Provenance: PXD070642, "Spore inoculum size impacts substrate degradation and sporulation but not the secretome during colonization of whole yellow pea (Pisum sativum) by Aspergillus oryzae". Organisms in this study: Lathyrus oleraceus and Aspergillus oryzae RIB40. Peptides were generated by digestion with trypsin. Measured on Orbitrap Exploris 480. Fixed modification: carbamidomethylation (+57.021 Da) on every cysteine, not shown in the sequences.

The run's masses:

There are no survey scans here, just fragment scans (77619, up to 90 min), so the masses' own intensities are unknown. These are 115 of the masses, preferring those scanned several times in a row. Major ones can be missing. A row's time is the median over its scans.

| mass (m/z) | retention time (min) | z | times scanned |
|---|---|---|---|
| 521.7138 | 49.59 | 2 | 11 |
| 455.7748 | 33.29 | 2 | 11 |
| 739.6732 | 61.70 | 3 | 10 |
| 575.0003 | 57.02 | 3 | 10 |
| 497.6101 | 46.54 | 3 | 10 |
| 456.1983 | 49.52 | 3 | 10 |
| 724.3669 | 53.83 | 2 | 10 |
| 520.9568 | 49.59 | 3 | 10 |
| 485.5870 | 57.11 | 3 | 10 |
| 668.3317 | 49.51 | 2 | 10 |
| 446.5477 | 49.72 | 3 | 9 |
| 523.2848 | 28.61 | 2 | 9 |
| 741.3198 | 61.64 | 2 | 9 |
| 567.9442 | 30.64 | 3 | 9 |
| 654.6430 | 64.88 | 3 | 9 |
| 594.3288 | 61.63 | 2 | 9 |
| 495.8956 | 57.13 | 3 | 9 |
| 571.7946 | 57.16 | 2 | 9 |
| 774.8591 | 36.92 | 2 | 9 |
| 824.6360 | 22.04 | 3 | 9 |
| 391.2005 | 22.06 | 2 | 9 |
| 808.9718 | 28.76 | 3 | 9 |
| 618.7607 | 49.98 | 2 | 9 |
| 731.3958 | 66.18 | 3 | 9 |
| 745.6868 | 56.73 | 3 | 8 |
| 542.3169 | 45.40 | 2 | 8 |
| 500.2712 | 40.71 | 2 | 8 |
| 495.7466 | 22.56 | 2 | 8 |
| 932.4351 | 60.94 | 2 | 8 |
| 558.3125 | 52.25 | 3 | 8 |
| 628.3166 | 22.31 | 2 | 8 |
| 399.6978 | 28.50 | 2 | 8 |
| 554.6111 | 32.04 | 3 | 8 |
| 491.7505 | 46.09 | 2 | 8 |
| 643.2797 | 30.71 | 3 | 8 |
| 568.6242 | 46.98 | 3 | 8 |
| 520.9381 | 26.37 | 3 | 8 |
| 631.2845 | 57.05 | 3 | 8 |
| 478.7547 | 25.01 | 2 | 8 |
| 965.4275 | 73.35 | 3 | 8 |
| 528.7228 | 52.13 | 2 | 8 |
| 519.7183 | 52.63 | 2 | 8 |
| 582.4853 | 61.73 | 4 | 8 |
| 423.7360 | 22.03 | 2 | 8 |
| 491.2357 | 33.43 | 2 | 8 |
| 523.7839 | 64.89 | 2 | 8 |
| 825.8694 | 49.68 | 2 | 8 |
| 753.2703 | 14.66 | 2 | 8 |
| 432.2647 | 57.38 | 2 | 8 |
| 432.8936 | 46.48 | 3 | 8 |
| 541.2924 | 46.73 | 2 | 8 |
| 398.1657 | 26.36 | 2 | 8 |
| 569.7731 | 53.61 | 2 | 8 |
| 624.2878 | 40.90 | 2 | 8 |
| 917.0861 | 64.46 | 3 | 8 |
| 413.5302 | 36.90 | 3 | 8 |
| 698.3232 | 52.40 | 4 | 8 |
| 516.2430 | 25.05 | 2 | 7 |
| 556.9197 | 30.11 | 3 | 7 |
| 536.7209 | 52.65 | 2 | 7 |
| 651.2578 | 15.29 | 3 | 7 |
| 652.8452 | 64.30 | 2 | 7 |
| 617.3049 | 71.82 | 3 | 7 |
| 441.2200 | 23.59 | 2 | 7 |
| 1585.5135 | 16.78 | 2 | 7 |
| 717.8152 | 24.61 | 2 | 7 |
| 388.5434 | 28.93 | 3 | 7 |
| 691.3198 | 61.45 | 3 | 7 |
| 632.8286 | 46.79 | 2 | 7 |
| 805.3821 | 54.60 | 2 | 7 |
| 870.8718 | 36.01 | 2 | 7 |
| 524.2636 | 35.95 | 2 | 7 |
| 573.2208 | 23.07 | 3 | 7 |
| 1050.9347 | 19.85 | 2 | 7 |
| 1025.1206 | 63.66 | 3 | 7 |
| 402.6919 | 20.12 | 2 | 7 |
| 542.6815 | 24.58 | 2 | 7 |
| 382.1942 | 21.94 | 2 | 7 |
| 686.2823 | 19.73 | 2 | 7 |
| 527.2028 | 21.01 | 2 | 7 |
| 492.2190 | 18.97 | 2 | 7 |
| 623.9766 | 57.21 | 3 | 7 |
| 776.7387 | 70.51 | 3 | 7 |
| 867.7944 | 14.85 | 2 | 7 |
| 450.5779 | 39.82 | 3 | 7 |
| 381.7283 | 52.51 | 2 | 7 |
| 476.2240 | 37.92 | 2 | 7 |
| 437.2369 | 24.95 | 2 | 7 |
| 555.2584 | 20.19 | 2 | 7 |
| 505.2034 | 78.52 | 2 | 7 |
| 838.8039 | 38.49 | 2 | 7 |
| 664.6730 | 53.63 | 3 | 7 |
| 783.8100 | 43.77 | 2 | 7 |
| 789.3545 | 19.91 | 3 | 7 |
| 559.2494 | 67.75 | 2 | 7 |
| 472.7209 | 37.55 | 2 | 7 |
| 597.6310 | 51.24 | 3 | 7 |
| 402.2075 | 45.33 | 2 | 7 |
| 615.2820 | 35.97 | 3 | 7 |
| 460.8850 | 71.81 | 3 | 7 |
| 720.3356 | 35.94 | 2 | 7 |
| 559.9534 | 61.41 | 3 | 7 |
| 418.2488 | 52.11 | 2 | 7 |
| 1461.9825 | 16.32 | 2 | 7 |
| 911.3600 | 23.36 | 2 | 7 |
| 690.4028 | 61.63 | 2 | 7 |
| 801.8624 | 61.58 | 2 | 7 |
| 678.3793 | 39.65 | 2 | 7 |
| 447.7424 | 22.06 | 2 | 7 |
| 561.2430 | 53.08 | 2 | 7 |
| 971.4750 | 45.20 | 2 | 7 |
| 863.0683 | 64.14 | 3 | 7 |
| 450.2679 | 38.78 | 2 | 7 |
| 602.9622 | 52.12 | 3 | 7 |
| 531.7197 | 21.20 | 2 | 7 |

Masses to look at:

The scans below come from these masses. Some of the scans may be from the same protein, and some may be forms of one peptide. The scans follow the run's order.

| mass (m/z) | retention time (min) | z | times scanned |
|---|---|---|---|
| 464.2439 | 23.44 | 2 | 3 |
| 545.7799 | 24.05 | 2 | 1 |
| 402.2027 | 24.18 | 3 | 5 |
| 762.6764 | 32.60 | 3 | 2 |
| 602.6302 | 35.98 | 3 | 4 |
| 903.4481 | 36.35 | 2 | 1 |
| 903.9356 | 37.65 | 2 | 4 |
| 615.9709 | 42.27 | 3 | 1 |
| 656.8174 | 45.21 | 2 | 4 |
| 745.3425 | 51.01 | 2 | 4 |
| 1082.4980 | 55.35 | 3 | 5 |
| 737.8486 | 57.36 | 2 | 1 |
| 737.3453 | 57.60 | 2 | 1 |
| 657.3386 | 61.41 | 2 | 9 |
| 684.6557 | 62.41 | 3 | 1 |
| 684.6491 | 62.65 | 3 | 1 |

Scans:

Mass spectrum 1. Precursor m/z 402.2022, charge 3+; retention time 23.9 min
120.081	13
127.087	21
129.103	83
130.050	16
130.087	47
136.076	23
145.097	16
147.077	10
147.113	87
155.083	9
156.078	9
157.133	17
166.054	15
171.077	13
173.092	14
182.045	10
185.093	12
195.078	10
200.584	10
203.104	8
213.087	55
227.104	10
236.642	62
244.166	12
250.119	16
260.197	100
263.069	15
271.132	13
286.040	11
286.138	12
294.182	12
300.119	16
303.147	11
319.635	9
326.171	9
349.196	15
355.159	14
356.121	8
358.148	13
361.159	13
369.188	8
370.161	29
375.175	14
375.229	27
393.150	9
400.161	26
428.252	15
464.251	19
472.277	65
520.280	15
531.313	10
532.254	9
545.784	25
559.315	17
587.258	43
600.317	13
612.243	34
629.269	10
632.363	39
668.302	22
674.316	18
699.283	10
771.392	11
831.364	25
Fragment assignments:
ion	m/z
y1 +K	147.113
y2 +L	260.197
y3 +D	375.229
y4 +P	472.277
y4++	236.642
y5 +S	559.315
y7 +PD	771.392
y8++ +R	464.251
y9++ +Y	545.784
y1-H2O	129.103
y1-NH3	130.087
b5-NH3	629.269
a2	250.119
internal PDS	300.119
internal PDL	326.171
internal RPD	369.188
internal YRPD	532.254
immonium Y	136.076
Top candidate: NYRPDSPDLK
Probability: 99%

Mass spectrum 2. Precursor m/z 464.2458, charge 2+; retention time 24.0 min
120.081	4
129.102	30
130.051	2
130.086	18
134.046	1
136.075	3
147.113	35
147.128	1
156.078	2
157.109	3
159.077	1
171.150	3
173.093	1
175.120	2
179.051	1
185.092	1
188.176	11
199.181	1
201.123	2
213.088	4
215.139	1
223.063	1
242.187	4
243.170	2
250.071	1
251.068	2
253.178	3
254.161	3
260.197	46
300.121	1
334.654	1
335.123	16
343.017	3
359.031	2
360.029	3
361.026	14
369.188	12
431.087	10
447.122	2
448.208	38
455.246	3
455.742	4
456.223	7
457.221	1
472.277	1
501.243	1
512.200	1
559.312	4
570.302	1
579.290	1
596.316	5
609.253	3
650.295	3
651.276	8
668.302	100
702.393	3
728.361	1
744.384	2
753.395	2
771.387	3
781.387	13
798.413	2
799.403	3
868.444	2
Relative to scan 1, this peptide measures about 277.11 Da lighter. Recurring here: that scan's y1, y2, y4, y5 and y7.
Fragment assignments:
ion	m/z
y1 +K	147.113
y2 +L	260.197
y4 +PD	472.277
y5 +S	559.312
y7 +PD	771.387
b2 +RP	254.161
b3 +D	369.188
b4 +S	456.223
b6 +PD	668.302
b6++	334.654
b7 +L	781.387
y1-H2O	129.102
y1-NH3	130.086
y2-H2O	242.187
y2-NH3	243.170
b6-H2O	650.295
b6-NH3	651.276
a7	753.395
prec-H2O++	455.246
internal SP	185.092
internal PD	213.088
internal PDS	300.121
internal PDSPD	512.200
Top candidate: RPDSPDLK
Probability: 99%

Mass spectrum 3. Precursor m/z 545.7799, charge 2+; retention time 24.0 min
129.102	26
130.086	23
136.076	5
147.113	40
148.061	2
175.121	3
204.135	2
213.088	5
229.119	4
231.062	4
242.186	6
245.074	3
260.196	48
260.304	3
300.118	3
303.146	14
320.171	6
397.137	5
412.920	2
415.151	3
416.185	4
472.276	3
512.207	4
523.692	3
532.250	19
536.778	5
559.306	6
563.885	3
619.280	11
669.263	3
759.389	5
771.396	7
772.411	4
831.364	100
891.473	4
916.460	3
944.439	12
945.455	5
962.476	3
Compared with scan 1, this peptide measures about 114.04 Da lighter. Recurring here: that scan's y1, y2, y4, y5 and y7.
Fragment assignments:
ion	m/z
y1 +K	147.113
y2 +L	260.196
y4 +PD	472.276
y5 +S	559.306
y7 +PD	771.396
b2 +YR	320.171
b4 +PD	532.250
b5 +S	619.280
b7 +PD	831.364
b7++	416.185
b8 +L	944.439
y1-H2O	129.102
y1-NH3	130.086
y2-H2O	242.186
b2-NH3	303.146
prec-H2O++	536.778
internal PD	213.088
internal DL	229.119
internal PDS	300.118
immonium Y	136.076
Top candidate: YRPDSPDLK
Probability: 99%

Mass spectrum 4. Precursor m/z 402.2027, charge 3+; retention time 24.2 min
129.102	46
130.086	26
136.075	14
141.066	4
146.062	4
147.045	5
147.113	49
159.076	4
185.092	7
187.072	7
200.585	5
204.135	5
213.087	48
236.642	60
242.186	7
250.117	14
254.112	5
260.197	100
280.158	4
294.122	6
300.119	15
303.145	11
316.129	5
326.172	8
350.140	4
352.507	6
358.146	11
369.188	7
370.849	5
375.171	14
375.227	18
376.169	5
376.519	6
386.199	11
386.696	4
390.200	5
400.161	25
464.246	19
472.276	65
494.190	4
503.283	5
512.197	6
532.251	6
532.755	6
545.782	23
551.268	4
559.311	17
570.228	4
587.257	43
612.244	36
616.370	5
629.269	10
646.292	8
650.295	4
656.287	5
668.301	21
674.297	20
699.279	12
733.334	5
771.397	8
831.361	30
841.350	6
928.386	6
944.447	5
The same precursor as scan 1 and at about the same time. Shared peaks include that scan's y2, y3, y4, y4++, y5, y7, y8++ and y9++.
Fragment assignments:
ion	m/z
y1 +K	147.113
y2 +L	260.197
y3 +D	375.227
y4 +P	472.276
y4++	236.642
y5 +S	559.311
y5++	280.158
y7 +PD	771.397
y7++	386.199
y8++ +R	464.246
y9++ +Y	545.782
b5	646.292
b6 +S	733.334
y1-H2O	129.102
y1-NH3	130.086
y2-H2O	242.186
b5-NH3	629.269
b8-NH3	928.386
a2	250.117
internal SP	185.092
internal PD	213.087
internal PDS	300.119
internal PDL	326.172
internal RPD	369.188
internal PDSPD	512.197
internal YRPD	532.251
immonium Y	136.075
Top candidate: NYRPDSPDLK
Probability: 99%

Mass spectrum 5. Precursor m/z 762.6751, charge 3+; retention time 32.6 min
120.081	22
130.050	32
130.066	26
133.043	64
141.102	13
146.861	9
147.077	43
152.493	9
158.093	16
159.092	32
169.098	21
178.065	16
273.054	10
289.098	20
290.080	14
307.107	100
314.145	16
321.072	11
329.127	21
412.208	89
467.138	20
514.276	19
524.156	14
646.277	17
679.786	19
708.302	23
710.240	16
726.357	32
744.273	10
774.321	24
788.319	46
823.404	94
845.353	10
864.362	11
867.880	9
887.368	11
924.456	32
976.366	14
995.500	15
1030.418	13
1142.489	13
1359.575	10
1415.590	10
Fragment assignments:
ion	m/z
y5	514.276
y7 +PD	726.357
y8 +P	823.404
y8++	412.208
y9 +T	924.456
y10 +A	995.500
b3 +NAQ	314.145
b9	845.353
b11 +NA	1030.418
a2	158.093
immonium F	120.081
Top candidate: NAQDGSGTNNANFATPPDGQPGR
Probability: 90%

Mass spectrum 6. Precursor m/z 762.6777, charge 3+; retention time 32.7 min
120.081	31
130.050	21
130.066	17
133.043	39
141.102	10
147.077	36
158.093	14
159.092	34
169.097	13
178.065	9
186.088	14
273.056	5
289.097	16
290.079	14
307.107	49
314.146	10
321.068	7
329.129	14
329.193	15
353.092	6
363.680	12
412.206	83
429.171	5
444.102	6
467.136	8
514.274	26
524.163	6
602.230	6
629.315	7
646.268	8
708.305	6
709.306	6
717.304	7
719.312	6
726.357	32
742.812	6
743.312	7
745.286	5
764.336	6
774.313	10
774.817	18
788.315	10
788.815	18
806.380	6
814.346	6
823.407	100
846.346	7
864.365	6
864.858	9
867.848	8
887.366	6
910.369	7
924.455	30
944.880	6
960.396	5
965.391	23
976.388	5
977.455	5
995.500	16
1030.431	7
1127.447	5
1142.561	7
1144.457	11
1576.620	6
Same precursor as scan 5 and at about the same time. Recurring here: scan 5's b3, b11, y5, y7, y8, y8++, y9 and y10.
Fragment assignments:
ion	m/z
y3 +PGR	329.193
y5 +GQ	514.274
y7 +PD	726.357
y7++	363.680
y8 +P	823.407
y8++	412.206
y9 +T	924.455
y10 +A	995.500
y11 +F	1142.561
b2 +NA	186.088
b3 +Q	314.146
b4 +D	429.171
b11	1030.431
b12 +N	1144.457
y8-NH3	806.380
b12-NH3	1127.447
a2	158.093
immonium F	120.081
Top candidate: NAQDGSGTNNANFATPPDGQPGR
Probability: 99%

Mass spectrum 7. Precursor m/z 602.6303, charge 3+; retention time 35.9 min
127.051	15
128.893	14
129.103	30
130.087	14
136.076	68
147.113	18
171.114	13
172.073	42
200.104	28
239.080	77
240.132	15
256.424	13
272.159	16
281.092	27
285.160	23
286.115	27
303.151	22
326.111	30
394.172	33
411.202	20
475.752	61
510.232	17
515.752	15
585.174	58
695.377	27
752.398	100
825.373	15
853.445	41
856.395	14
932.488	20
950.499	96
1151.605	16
Fragment assignments:
ion	m/z
y1 +K	147.113
y6	695.377
y7 +G	752.398
y8 +T	853.445
y9 +P	950.499
y9++	475.752
b2 +GN	172.073
b3 +N	286.115
b9	856.395
y1-H2O	129.103
y1-NH3	130.087
y9-H2O	932.488
b4-NH3	326.111
b6-NH3	510.232
internal GI	171.114
internal AQ	200.104
internal NGI	285.160
immonium Y	136.076
Top candidate: GNNGIAQSNPTGGSQYLK
Probability: 90%

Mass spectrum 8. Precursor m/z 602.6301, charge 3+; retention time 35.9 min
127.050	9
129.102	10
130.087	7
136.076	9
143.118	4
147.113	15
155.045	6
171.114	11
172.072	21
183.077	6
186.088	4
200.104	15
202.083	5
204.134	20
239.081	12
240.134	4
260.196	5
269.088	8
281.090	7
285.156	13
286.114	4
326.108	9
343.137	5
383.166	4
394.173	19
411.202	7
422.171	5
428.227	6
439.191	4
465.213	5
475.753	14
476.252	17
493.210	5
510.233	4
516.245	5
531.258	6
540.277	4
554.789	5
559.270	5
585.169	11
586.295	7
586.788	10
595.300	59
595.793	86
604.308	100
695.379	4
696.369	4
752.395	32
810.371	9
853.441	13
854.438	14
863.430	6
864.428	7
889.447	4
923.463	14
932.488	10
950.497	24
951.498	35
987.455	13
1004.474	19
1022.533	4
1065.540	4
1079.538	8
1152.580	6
The same precursor as scan 7 and at about the same time. The peaks in common include that scan's b2, b3, y1, y6, y7, y8, y9 and y9++.
Fragment assignments:
ion	m/z
y1 +K	147.113
y2 +L	260.196
y6	695.379
y7 +G	752.395
y8 +T	853.441
y9 +P	950.497
y9++	475.753
b2 +GN	172.072
b3 +N	286.114
b4 +G	343.137
y1-H2O	129.102
y1-NH3	130.087
y9-H2O	932.488
b2-NH3	155.045
b3-NH3	269.088
b4-NH3	326.108
b5-NH3	439.191
b6-NH3	510.233
internal GGS	202.083
internal NGI	285.156
immonium Y	136.076
Top candidate: GNNGIAQSNPTGGSQYLK
Probability: 99%

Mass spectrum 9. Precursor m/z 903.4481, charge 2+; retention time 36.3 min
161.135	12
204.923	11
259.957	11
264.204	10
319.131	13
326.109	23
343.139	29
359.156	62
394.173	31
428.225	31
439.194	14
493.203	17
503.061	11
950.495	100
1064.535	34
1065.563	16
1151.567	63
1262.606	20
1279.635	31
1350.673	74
Fragment assignments:
ion	m/z
y9	950.495
y10 +N	1064.535
y11 +S	1151.567
y12 +Q	1279.635
y13 +A	1350.673
b4	343.139
y12-NH3	1262.606
b4-NH3	326.109
b5-NH3	439.194
Top candidate: GNNGIAQSNPTGGSQYLK
Probability: 90%

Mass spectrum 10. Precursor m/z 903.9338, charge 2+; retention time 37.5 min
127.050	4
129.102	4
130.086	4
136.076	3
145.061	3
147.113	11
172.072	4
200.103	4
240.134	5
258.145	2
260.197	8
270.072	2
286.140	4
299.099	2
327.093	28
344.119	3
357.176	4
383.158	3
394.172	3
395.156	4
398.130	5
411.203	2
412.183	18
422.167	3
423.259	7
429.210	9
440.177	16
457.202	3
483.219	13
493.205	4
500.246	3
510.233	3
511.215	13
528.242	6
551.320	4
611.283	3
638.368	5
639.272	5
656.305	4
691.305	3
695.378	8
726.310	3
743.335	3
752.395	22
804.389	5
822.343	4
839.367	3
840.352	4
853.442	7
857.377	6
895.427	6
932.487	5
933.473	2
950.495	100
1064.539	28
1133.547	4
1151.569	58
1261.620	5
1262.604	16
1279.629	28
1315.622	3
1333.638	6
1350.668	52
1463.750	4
Against scan 9, this peptide measures about 0.97 Da heavier. The peaks in common include scan 9's y9, y10, y11, y12 and y13. Moved by the same mass: scan 9's b4 to 344.119.
Fragment assignments:
ion	m/z
y1 +K	147.113
y2 +L	260.197
y3 +Y	423.259
y4 +Q	551.320
y6 +GS	695.378
y7 +G	752.395
y8 +T	853.442
y9 +P	950.495
y10 +N	1064.539
y11 +S	1151.569
y12 +Q	1279.629
y13 +A	1350.668
y14 +I	1463.750
b2 +GN	172.072
b4 +N(+0.98)G	344.119
b5 +I	457.202
b6 +A	528.242
b7 +Q	656.305
b8 +S	743.335
b9 +N	857.377
y1-H2O	129.102
y1-NH3	130.086
y9-H2O	932.487
y9-NH3	933.473
y12-H2O	1261.620
y12-NH3	1262.604
y13-NH3	1333.638
b3-NH3	270.072
b4-NH3	327.093
b5-NH3	440.177
b6-H2O	510.233
b6-NH3	511.215
b7-NH3	639.272
b8-NH3	726.310
b9-H2O	839.367
b9-NH3	840.352
a5	429.210
a6	500.246
prec-NH3++	895.427
internal GS-H2O	127.050
internal GS	145.061
internal AQ	200.103
internal N(+0.98)GI	286.140
internal N(+0.98)GIA	357.176
immonium Y	136.076
Top candidate: GNN(+0.98)GIAQSNPTGGSQYLK
Probability: 90%

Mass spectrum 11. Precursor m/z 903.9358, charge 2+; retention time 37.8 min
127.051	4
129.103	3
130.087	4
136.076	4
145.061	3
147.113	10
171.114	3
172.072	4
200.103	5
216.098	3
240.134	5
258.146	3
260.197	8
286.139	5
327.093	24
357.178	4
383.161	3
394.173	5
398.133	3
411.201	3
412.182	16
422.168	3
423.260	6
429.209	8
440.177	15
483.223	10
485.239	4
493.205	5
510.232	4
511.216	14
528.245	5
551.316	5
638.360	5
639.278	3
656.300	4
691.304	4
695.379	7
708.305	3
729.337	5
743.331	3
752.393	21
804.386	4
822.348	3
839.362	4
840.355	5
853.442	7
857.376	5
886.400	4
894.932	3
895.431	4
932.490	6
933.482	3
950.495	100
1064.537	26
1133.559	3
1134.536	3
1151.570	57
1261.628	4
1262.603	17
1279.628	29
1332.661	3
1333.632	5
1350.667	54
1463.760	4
Same precursor as scan 10 and at about the same time. The peaks in common include that scan's y7, y8, y9, y10, y11, y12, y13 and y14.
Fragment assignments:
ion	m/z
y1 +K	147.113
y2 +L	260.197
y3 +Y	423.260
y4 +Q	551.316
y6 +GS	695.379
y7 +G	752.393
y8 +T	853.442
y9 +P	950.495
y10 +N	1064.537
y11 +S	1151.570
y12 +Q	1279.628
y13 +A	1350.667
y14 +I	1463.760
b2 +GN	172.072
b6	528.245
b7 +Q	656.300
b8 +S	743.331
b9 +N	857.376
y1-H2O	129.103
y1-NH3	130.087
y9-H2O	932.490
y11-H2O	1133.559
y11-NH3	1134.536
y12-H2O	1261.628
y12-NH3	1262.603
y13-H2O	1332.661
y13-NH3	1333.632
b4-NH3	327.093
b5-NH3	440.177
b6-H2O	510.232
b6-NH3	511.216
b7-NH3	639.278
b9-H2O	839.362
b9-NH3	840.355
prec-H2O++	894.932
internal GS-H2O	127.051
internal GS	145.061
internal GI	171.114
internal AQ	200.103
internal QS	216.098
internal N(+0.98)GI	286.139
internal N(+0.98)GIA	357.178
immonium Y	136.076
prec-H2O++ M+1	895.431
Top candidate: GNN(+0.98)GIAQSNPTGGSQYLK
Probability: 90%

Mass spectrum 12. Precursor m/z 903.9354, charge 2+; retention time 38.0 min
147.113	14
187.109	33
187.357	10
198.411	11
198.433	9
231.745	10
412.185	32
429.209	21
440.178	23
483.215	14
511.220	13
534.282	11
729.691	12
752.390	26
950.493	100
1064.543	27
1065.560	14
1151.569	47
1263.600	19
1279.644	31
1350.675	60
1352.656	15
Same precursor as scan 11 and at about the same time. Recurring here: that scan's y1, y7, y9, y10, y11, y12 and y13.
Fragment assignments:
ion	m/z
y1 +K	147.113
y7	752.390
y9 +PT	950.493
y10 +N	1064.543
y11 +S	1151.569
y12 +Q	1279.644
y13 +A	1350.675
y4-NH3	534.282
b5-NH3	440.178
b6-NH3	511.220
Top candidate: GNN(+0.98)GIAQSNPTGGSQYLK
Probability: 70%
Runners-up: GN(+0.98)NGIAQSNPTGGSQYLK 15%

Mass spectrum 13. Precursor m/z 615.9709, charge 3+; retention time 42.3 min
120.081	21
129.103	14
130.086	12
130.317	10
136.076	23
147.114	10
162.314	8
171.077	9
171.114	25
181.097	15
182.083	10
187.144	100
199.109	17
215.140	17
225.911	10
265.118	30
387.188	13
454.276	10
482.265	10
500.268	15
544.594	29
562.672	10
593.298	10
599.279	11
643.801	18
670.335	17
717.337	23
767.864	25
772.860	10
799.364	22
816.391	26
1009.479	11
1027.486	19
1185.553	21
Fragment assignments:
ion	m/z
y1 +K	147.114
y6	670.335
y9 +EVE	1027.486
y11 +SA	1185.553
y12++ +T	643.801
y13++ +F	717.337
y14++ +T	767.864
y15++ +P	816.391
y15+++	544.594
b2 +TL	215.140
y1-H2O	129.103
y1-NH3	130.086
y9-H2O	1009.479
a2	187.144
internal PT-CO	171.114
internal PT-H2O	181.097
internal PT	199.109
internal SAEV	387.188
immonium F	120.081
Top candidate: TLPTFTSAEVESHNNAK
Probability: 99%

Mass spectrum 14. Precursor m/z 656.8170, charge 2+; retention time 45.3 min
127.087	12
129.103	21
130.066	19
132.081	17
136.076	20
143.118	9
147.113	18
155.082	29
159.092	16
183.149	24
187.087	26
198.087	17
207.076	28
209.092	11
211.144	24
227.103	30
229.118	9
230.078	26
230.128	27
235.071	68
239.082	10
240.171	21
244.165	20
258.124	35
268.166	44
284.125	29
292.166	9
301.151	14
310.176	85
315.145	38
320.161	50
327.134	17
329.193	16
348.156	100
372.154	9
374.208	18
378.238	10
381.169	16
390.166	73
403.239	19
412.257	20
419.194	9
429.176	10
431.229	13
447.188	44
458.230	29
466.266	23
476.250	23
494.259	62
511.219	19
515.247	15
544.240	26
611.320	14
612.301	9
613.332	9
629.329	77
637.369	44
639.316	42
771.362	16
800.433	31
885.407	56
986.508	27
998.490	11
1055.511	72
Fragment assignments:
ion	m/z
y3 +GPR	329.193
y7	771.362
y8 +N	885.407
y9 +I	998.490
y10 +G	1055.511
b2 +AW	258.124
b3 +G	315.145
y6-NH3	639.316
y6-NH3++	320.161
a2	230.128
internal EGP	284.125
immonium W	159.092
Top candidate: AWGINDPTEGPR
Probability: 99%

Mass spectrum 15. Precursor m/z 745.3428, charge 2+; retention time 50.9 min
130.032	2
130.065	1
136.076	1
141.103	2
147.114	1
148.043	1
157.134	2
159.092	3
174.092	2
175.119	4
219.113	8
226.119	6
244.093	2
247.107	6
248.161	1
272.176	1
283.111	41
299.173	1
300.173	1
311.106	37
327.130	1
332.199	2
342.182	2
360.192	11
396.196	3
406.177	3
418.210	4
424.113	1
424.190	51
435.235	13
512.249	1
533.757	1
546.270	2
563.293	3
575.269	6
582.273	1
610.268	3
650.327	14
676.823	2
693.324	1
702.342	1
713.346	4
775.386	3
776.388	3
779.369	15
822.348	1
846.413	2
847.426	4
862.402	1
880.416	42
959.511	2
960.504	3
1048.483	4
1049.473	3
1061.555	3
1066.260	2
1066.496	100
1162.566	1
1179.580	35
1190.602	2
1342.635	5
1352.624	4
Fragment assignments:
ion	m/z
y1 +R	175.119
y3 +PY	435.235
y4 +Q	563.293
y5 +S	650.327
y6 +E	779.369
y7 +T	880.416
y8 +W	1066.496
y8++	533.757
y9 +I	1179.580
y10 +Y	1342.635
b2 +M(+15.99)Y	311.106
b3 +I	424.190
b4 +W	610.268
y3-NH3	418.210
y4-NH3	546.270
y7-H2O	862.402
y8-H2O	1048.483
y8-NH3	1049.473
b2-CH4SO	247.107
b3-CH4SO	360.192
b3-H2O	406.177
b6-H2O	822.348
a2	283.111
a3	396.196
a4	582.273
prec-CH4SO++	713.346
internal QP	226.119
internal IW-CO	272.176
internal IW	300.173
immonium Y	136.076
immonium W	159.092
Top candidate: M(+15.99)YIWTESQPYR
Probability: 99%
Likely interfering peptide: ALNETLASLPDDTK/2 at m/z 744.38, with y1 147.114, y2 248.161, b3 299.173, y5 575.269, y7 775.386, y9 959.511

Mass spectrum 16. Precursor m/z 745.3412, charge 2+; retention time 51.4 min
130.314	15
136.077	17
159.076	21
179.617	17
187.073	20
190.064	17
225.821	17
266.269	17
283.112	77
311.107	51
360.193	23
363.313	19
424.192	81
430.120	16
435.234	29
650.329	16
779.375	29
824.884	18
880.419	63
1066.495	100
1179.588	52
Same precursor as scan 15. The peaks in common include scan 15's b2, b3, y3, y5, y6, y7, y8 and y9.
Fragment assignments:
ion	m/z
y3 +PYR	435.234
y5 +SQ	650.329
y6 +E	779.375
y7 +T	880.419
y8 +W	1066.495
y9 +I	1179.588
b2 +M(+15.99)Y	311.107
b3 +I	424.192
b3-CH4SO	360.193
a2	283.112
immonium Y	136.077
Top candidate: M(+15.99)YIWTESQPYR
Probability: 99%

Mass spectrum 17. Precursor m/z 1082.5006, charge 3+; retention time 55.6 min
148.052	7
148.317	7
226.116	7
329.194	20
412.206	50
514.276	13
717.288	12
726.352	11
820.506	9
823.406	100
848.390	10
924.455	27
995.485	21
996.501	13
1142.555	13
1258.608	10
Against scan 6, this peptide measures about 959.47 Da heavier. Shared peaks include that scan's y3, y5, y7, y8, y8++, y9, y10 and y11.
Fragment assignments:
ion	m/z
y3 +PGR	329.194
y5 +GQ	514.276
y7 +PD	726.352
y8 +P	823.406
y8++	412.206
y9 +T	924.455
y10 +A	995.485
y11 +F	1142.555
y17-H2O++	848.390
b8-NH3	717.288
Top candidate: GGAGNDYVILNAQDGSGTNNANFATPPDGQPGR
Probability: 60%
Runners-up: anything else 40%

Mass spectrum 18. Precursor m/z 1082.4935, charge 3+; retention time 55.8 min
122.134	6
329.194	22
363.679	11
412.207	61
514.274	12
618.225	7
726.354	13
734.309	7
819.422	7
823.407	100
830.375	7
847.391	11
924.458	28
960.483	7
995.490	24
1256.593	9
Compared with scan 6, this peptide measures about 959.45 Da heavier. The peaks in common include that scan's y3, y5, y7, y7++, y8, y8++, y9 and y10.
Fragment assignments:
ion	m/z
y3 +PGR	329.194
y5 +GQ	514.274
y7 +PD	726.354
y7++	363.679
y8 +P	823.407
y8++	412.207
y9 +T	924.458
y10 +A	995.490
y12 +NF	1256.593
b8	734.309
b9 +I	847.391
b10 +L	960.483
b9-NH3	830.375
Top candidate: GGAGNDYVILNAQDGSGTNNANFATPPDGQPGR
Probability: 90%

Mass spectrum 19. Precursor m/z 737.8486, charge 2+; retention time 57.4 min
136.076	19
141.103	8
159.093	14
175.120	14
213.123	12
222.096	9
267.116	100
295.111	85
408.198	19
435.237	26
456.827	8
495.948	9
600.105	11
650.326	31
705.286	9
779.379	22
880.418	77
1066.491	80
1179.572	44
Fragment assignments:
ion	m/z
y1 +R	175.120
y3 +PY	435.237
y5 +SQ	650.326
y6 +E	779.379
y7 +T	880.418
y8 +W	1066.491
y9 +I	1179.572
b2 +MY	295.111
b3 +I	408.198
a2	267.116
immonium Y	136.076
immonium W	159.093
Top candidate: MYIWTESQPYR at M+1
Probability: 99%

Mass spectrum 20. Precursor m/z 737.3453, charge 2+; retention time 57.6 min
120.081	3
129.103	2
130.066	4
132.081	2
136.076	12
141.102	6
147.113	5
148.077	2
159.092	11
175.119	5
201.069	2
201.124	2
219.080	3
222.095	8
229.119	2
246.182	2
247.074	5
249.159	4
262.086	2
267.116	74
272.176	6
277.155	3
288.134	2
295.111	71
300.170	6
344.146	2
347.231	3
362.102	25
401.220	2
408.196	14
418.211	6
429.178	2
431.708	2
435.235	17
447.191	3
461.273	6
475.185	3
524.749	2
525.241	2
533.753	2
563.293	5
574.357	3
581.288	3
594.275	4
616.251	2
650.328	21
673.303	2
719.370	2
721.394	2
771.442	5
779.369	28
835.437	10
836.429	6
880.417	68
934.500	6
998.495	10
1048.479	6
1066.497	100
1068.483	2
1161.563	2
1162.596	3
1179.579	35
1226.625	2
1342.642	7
Against scan 16, this peptide measures about 15.99 Da lighter. Shared peaks include scan 16's y3, y5, y6, y7, y8 and y9. Shifted by that mass: scan 16's b2 to 295.111, b3 to 408.196.
Fragment assignments:
ion	m/z
y1 +R	175.119
y3 +PY	435.235
y4 +Q	563.293
y5 +S	650.328
y6 +E	779.369
y7 +T	880.417
y8 +W	1066.497
y8++	533.753
y9 +I	1179.579
y10 +Y	1342.642
b2 +MY	295.111
b3 +I	408.196
b4 +W	594.275
y3-NH3	418.211
y7-H2O++	431.708
y8-H2O	1048.479
y8-H2O++	524.749
y8-NH3++	525.241
y9-H2O	1161.563
y9-H2O++	581.288
a2	267.116
internal YI-CO	249.159
internal IW-CO	272.176
internal YI	277.155
internal WT	288.134
internal IW	300.170
internal IWT	401.220
immonium Y	136.076
immonium W	159.092
Top candidate: MYIWTESQPYR
Probability: 99%

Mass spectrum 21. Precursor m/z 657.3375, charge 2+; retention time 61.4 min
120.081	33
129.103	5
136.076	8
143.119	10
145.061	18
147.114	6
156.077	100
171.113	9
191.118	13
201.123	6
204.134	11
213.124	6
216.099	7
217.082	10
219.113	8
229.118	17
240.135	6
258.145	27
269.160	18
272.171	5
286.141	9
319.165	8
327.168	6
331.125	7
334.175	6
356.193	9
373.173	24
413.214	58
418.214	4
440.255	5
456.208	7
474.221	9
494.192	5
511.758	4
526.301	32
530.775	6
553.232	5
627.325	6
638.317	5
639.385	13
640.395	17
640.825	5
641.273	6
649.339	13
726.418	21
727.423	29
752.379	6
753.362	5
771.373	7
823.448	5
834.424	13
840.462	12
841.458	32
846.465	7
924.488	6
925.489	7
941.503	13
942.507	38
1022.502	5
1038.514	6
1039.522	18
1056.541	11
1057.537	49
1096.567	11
Fragment assignments: no assignments
Top candidate: not identified

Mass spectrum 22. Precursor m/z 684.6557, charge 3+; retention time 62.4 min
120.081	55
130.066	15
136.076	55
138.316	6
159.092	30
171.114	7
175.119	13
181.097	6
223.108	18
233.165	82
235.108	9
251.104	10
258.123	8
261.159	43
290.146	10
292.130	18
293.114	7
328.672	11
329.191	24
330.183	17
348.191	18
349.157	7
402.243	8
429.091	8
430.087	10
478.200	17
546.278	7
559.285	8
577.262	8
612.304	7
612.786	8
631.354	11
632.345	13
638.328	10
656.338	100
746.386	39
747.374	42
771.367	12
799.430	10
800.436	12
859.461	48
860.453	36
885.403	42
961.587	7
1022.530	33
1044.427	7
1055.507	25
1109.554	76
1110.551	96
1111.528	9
Compared with scan 14, this peptide measures about 739.33 Da heavier. Shared peaks include scan 14's y3, y7, y8 and y10.
Fragment assignments:
ion	m/z
y1 +R	175.119
y3 +GP	329.191
y5 +TE	559.285
y6 +P	656.338
y6++	328.672
y7 +D	771.367
y8 +N	885.403
y10 +GI	1055.507
b4	478.200
b5 +V	577.262
y6-H2O	638.328
y11-H2O++	612.304
y11-NH3++	612.786
immonium Y	136.076
immonium W	159.092
Top candidate: ADYQVYAWGINDPTEGPR
Probability: 99%

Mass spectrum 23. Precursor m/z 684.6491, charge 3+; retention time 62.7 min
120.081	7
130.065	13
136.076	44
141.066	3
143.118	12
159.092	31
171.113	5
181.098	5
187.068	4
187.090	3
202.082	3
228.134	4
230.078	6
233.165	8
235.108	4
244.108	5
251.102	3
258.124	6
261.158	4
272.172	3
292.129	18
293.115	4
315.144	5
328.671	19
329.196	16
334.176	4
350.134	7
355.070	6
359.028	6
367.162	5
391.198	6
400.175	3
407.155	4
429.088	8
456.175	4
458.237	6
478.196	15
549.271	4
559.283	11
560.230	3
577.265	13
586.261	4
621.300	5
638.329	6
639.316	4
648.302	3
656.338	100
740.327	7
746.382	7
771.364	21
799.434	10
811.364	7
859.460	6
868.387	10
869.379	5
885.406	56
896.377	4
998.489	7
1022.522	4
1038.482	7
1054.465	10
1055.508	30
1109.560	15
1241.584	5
Same precursor as scan 22 and at about the same time. The peaks in common include scan 22's b5, y3, y5, y6, y6++, y7, y8 and y10.
Fragment assignments:
ion	m/z
y2 +PR	272.172
y3 +G	329.196
y4 +E	458.237
y5 +T	559.283
y6 +P	656.338
y6++	328.671
y7 +D	771.364
y8 +N	885.406
y9 +I	998.489
y10 +G	1055.508
y11 +W	1241.584
y11++	621.300
b2 +AD	187.068
b3 +Y	350.134
b4 +Q	478.196
b5 +V	577.265
b6 +Y	740.327
b7 +A	811.364
b9 +WG	1054.465
y6-H2O	638.329
y6-NH3	639.316
y8-NH3	868.387
y10-NH3	1038.482
y12-NH3++	648.302
b5-NH3	560.230
a5	549.271
internal GI-CO	143.118
internal GI	171.113
internal ND-CO	202.082
internal QV	228.134
internal ND	230.078
internal YA	235.108
internal WG	244.108
internal AW	258.124
internal YQ	292.129
internal AWG	315.144
internal VYA	334.176
internal YQV	391.198
internal DYQ	407.155
immonium Y	136.076
immonium W	159.092
Top candidate: ADYQVYAWGINDPTEGPR
Probability: 99%

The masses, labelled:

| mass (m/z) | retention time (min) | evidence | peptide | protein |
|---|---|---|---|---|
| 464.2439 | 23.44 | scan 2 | RPDSPDLK | NpI |
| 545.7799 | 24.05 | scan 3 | YRPDSPDLK | NpI |
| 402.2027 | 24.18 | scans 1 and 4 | NYRPDSPDLK | NpI |
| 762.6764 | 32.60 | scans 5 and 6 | NAQDGSGTNNANFATPPDGQPGR | NpI |
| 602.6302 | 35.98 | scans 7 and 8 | GNNGIAQSNPTGGSQYLK | NpI |
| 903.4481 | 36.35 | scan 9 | GNNGIAQSNPTGGSQYLK | NpI |
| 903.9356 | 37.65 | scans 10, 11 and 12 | GNN(+0.98)GIAQSNPTGGSQYLK | NpI |
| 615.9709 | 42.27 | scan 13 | TLPTFTSAEVESHNNAK | Ceramide very long chain fatty acid hydroxylase (Q2UQS9) |
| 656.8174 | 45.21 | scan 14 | AWGINDPTEGPR | NpI |
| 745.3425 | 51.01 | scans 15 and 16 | M(+15.99)YIWTESQPYR | NpI |
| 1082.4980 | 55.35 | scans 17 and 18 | GGAGNDYVILNAQDGSGTNNANFATPPDGQPGR | NpI |
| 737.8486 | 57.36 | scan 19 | MYIWTESQPYR at M+1 | NpI |
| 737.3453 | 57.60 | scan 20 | MYIWTESQPYR | NpI |
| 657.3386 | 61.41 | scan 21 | unlabelled | - |
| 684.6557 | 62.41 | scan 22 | ADYQVYAWGINDPTEGPR | NpI |
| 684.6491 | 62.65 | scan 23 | ADYQVYAWGINDPTEGPR | NpI |

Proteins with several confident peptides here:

- Scans 1, 2, 3, 4, 5, 6, 7, 8, 9, 10, 11, 12, 14, 15, 16, 18, 19, 20, 22 and 23: 9 peptides of Extracellular metalloproteinase NpI (NpI, Q2U1G7). These scans cover residues 246-263, 292-319, 373-405 and 408-418 of its 634 residues. Scan 17 may belong here too.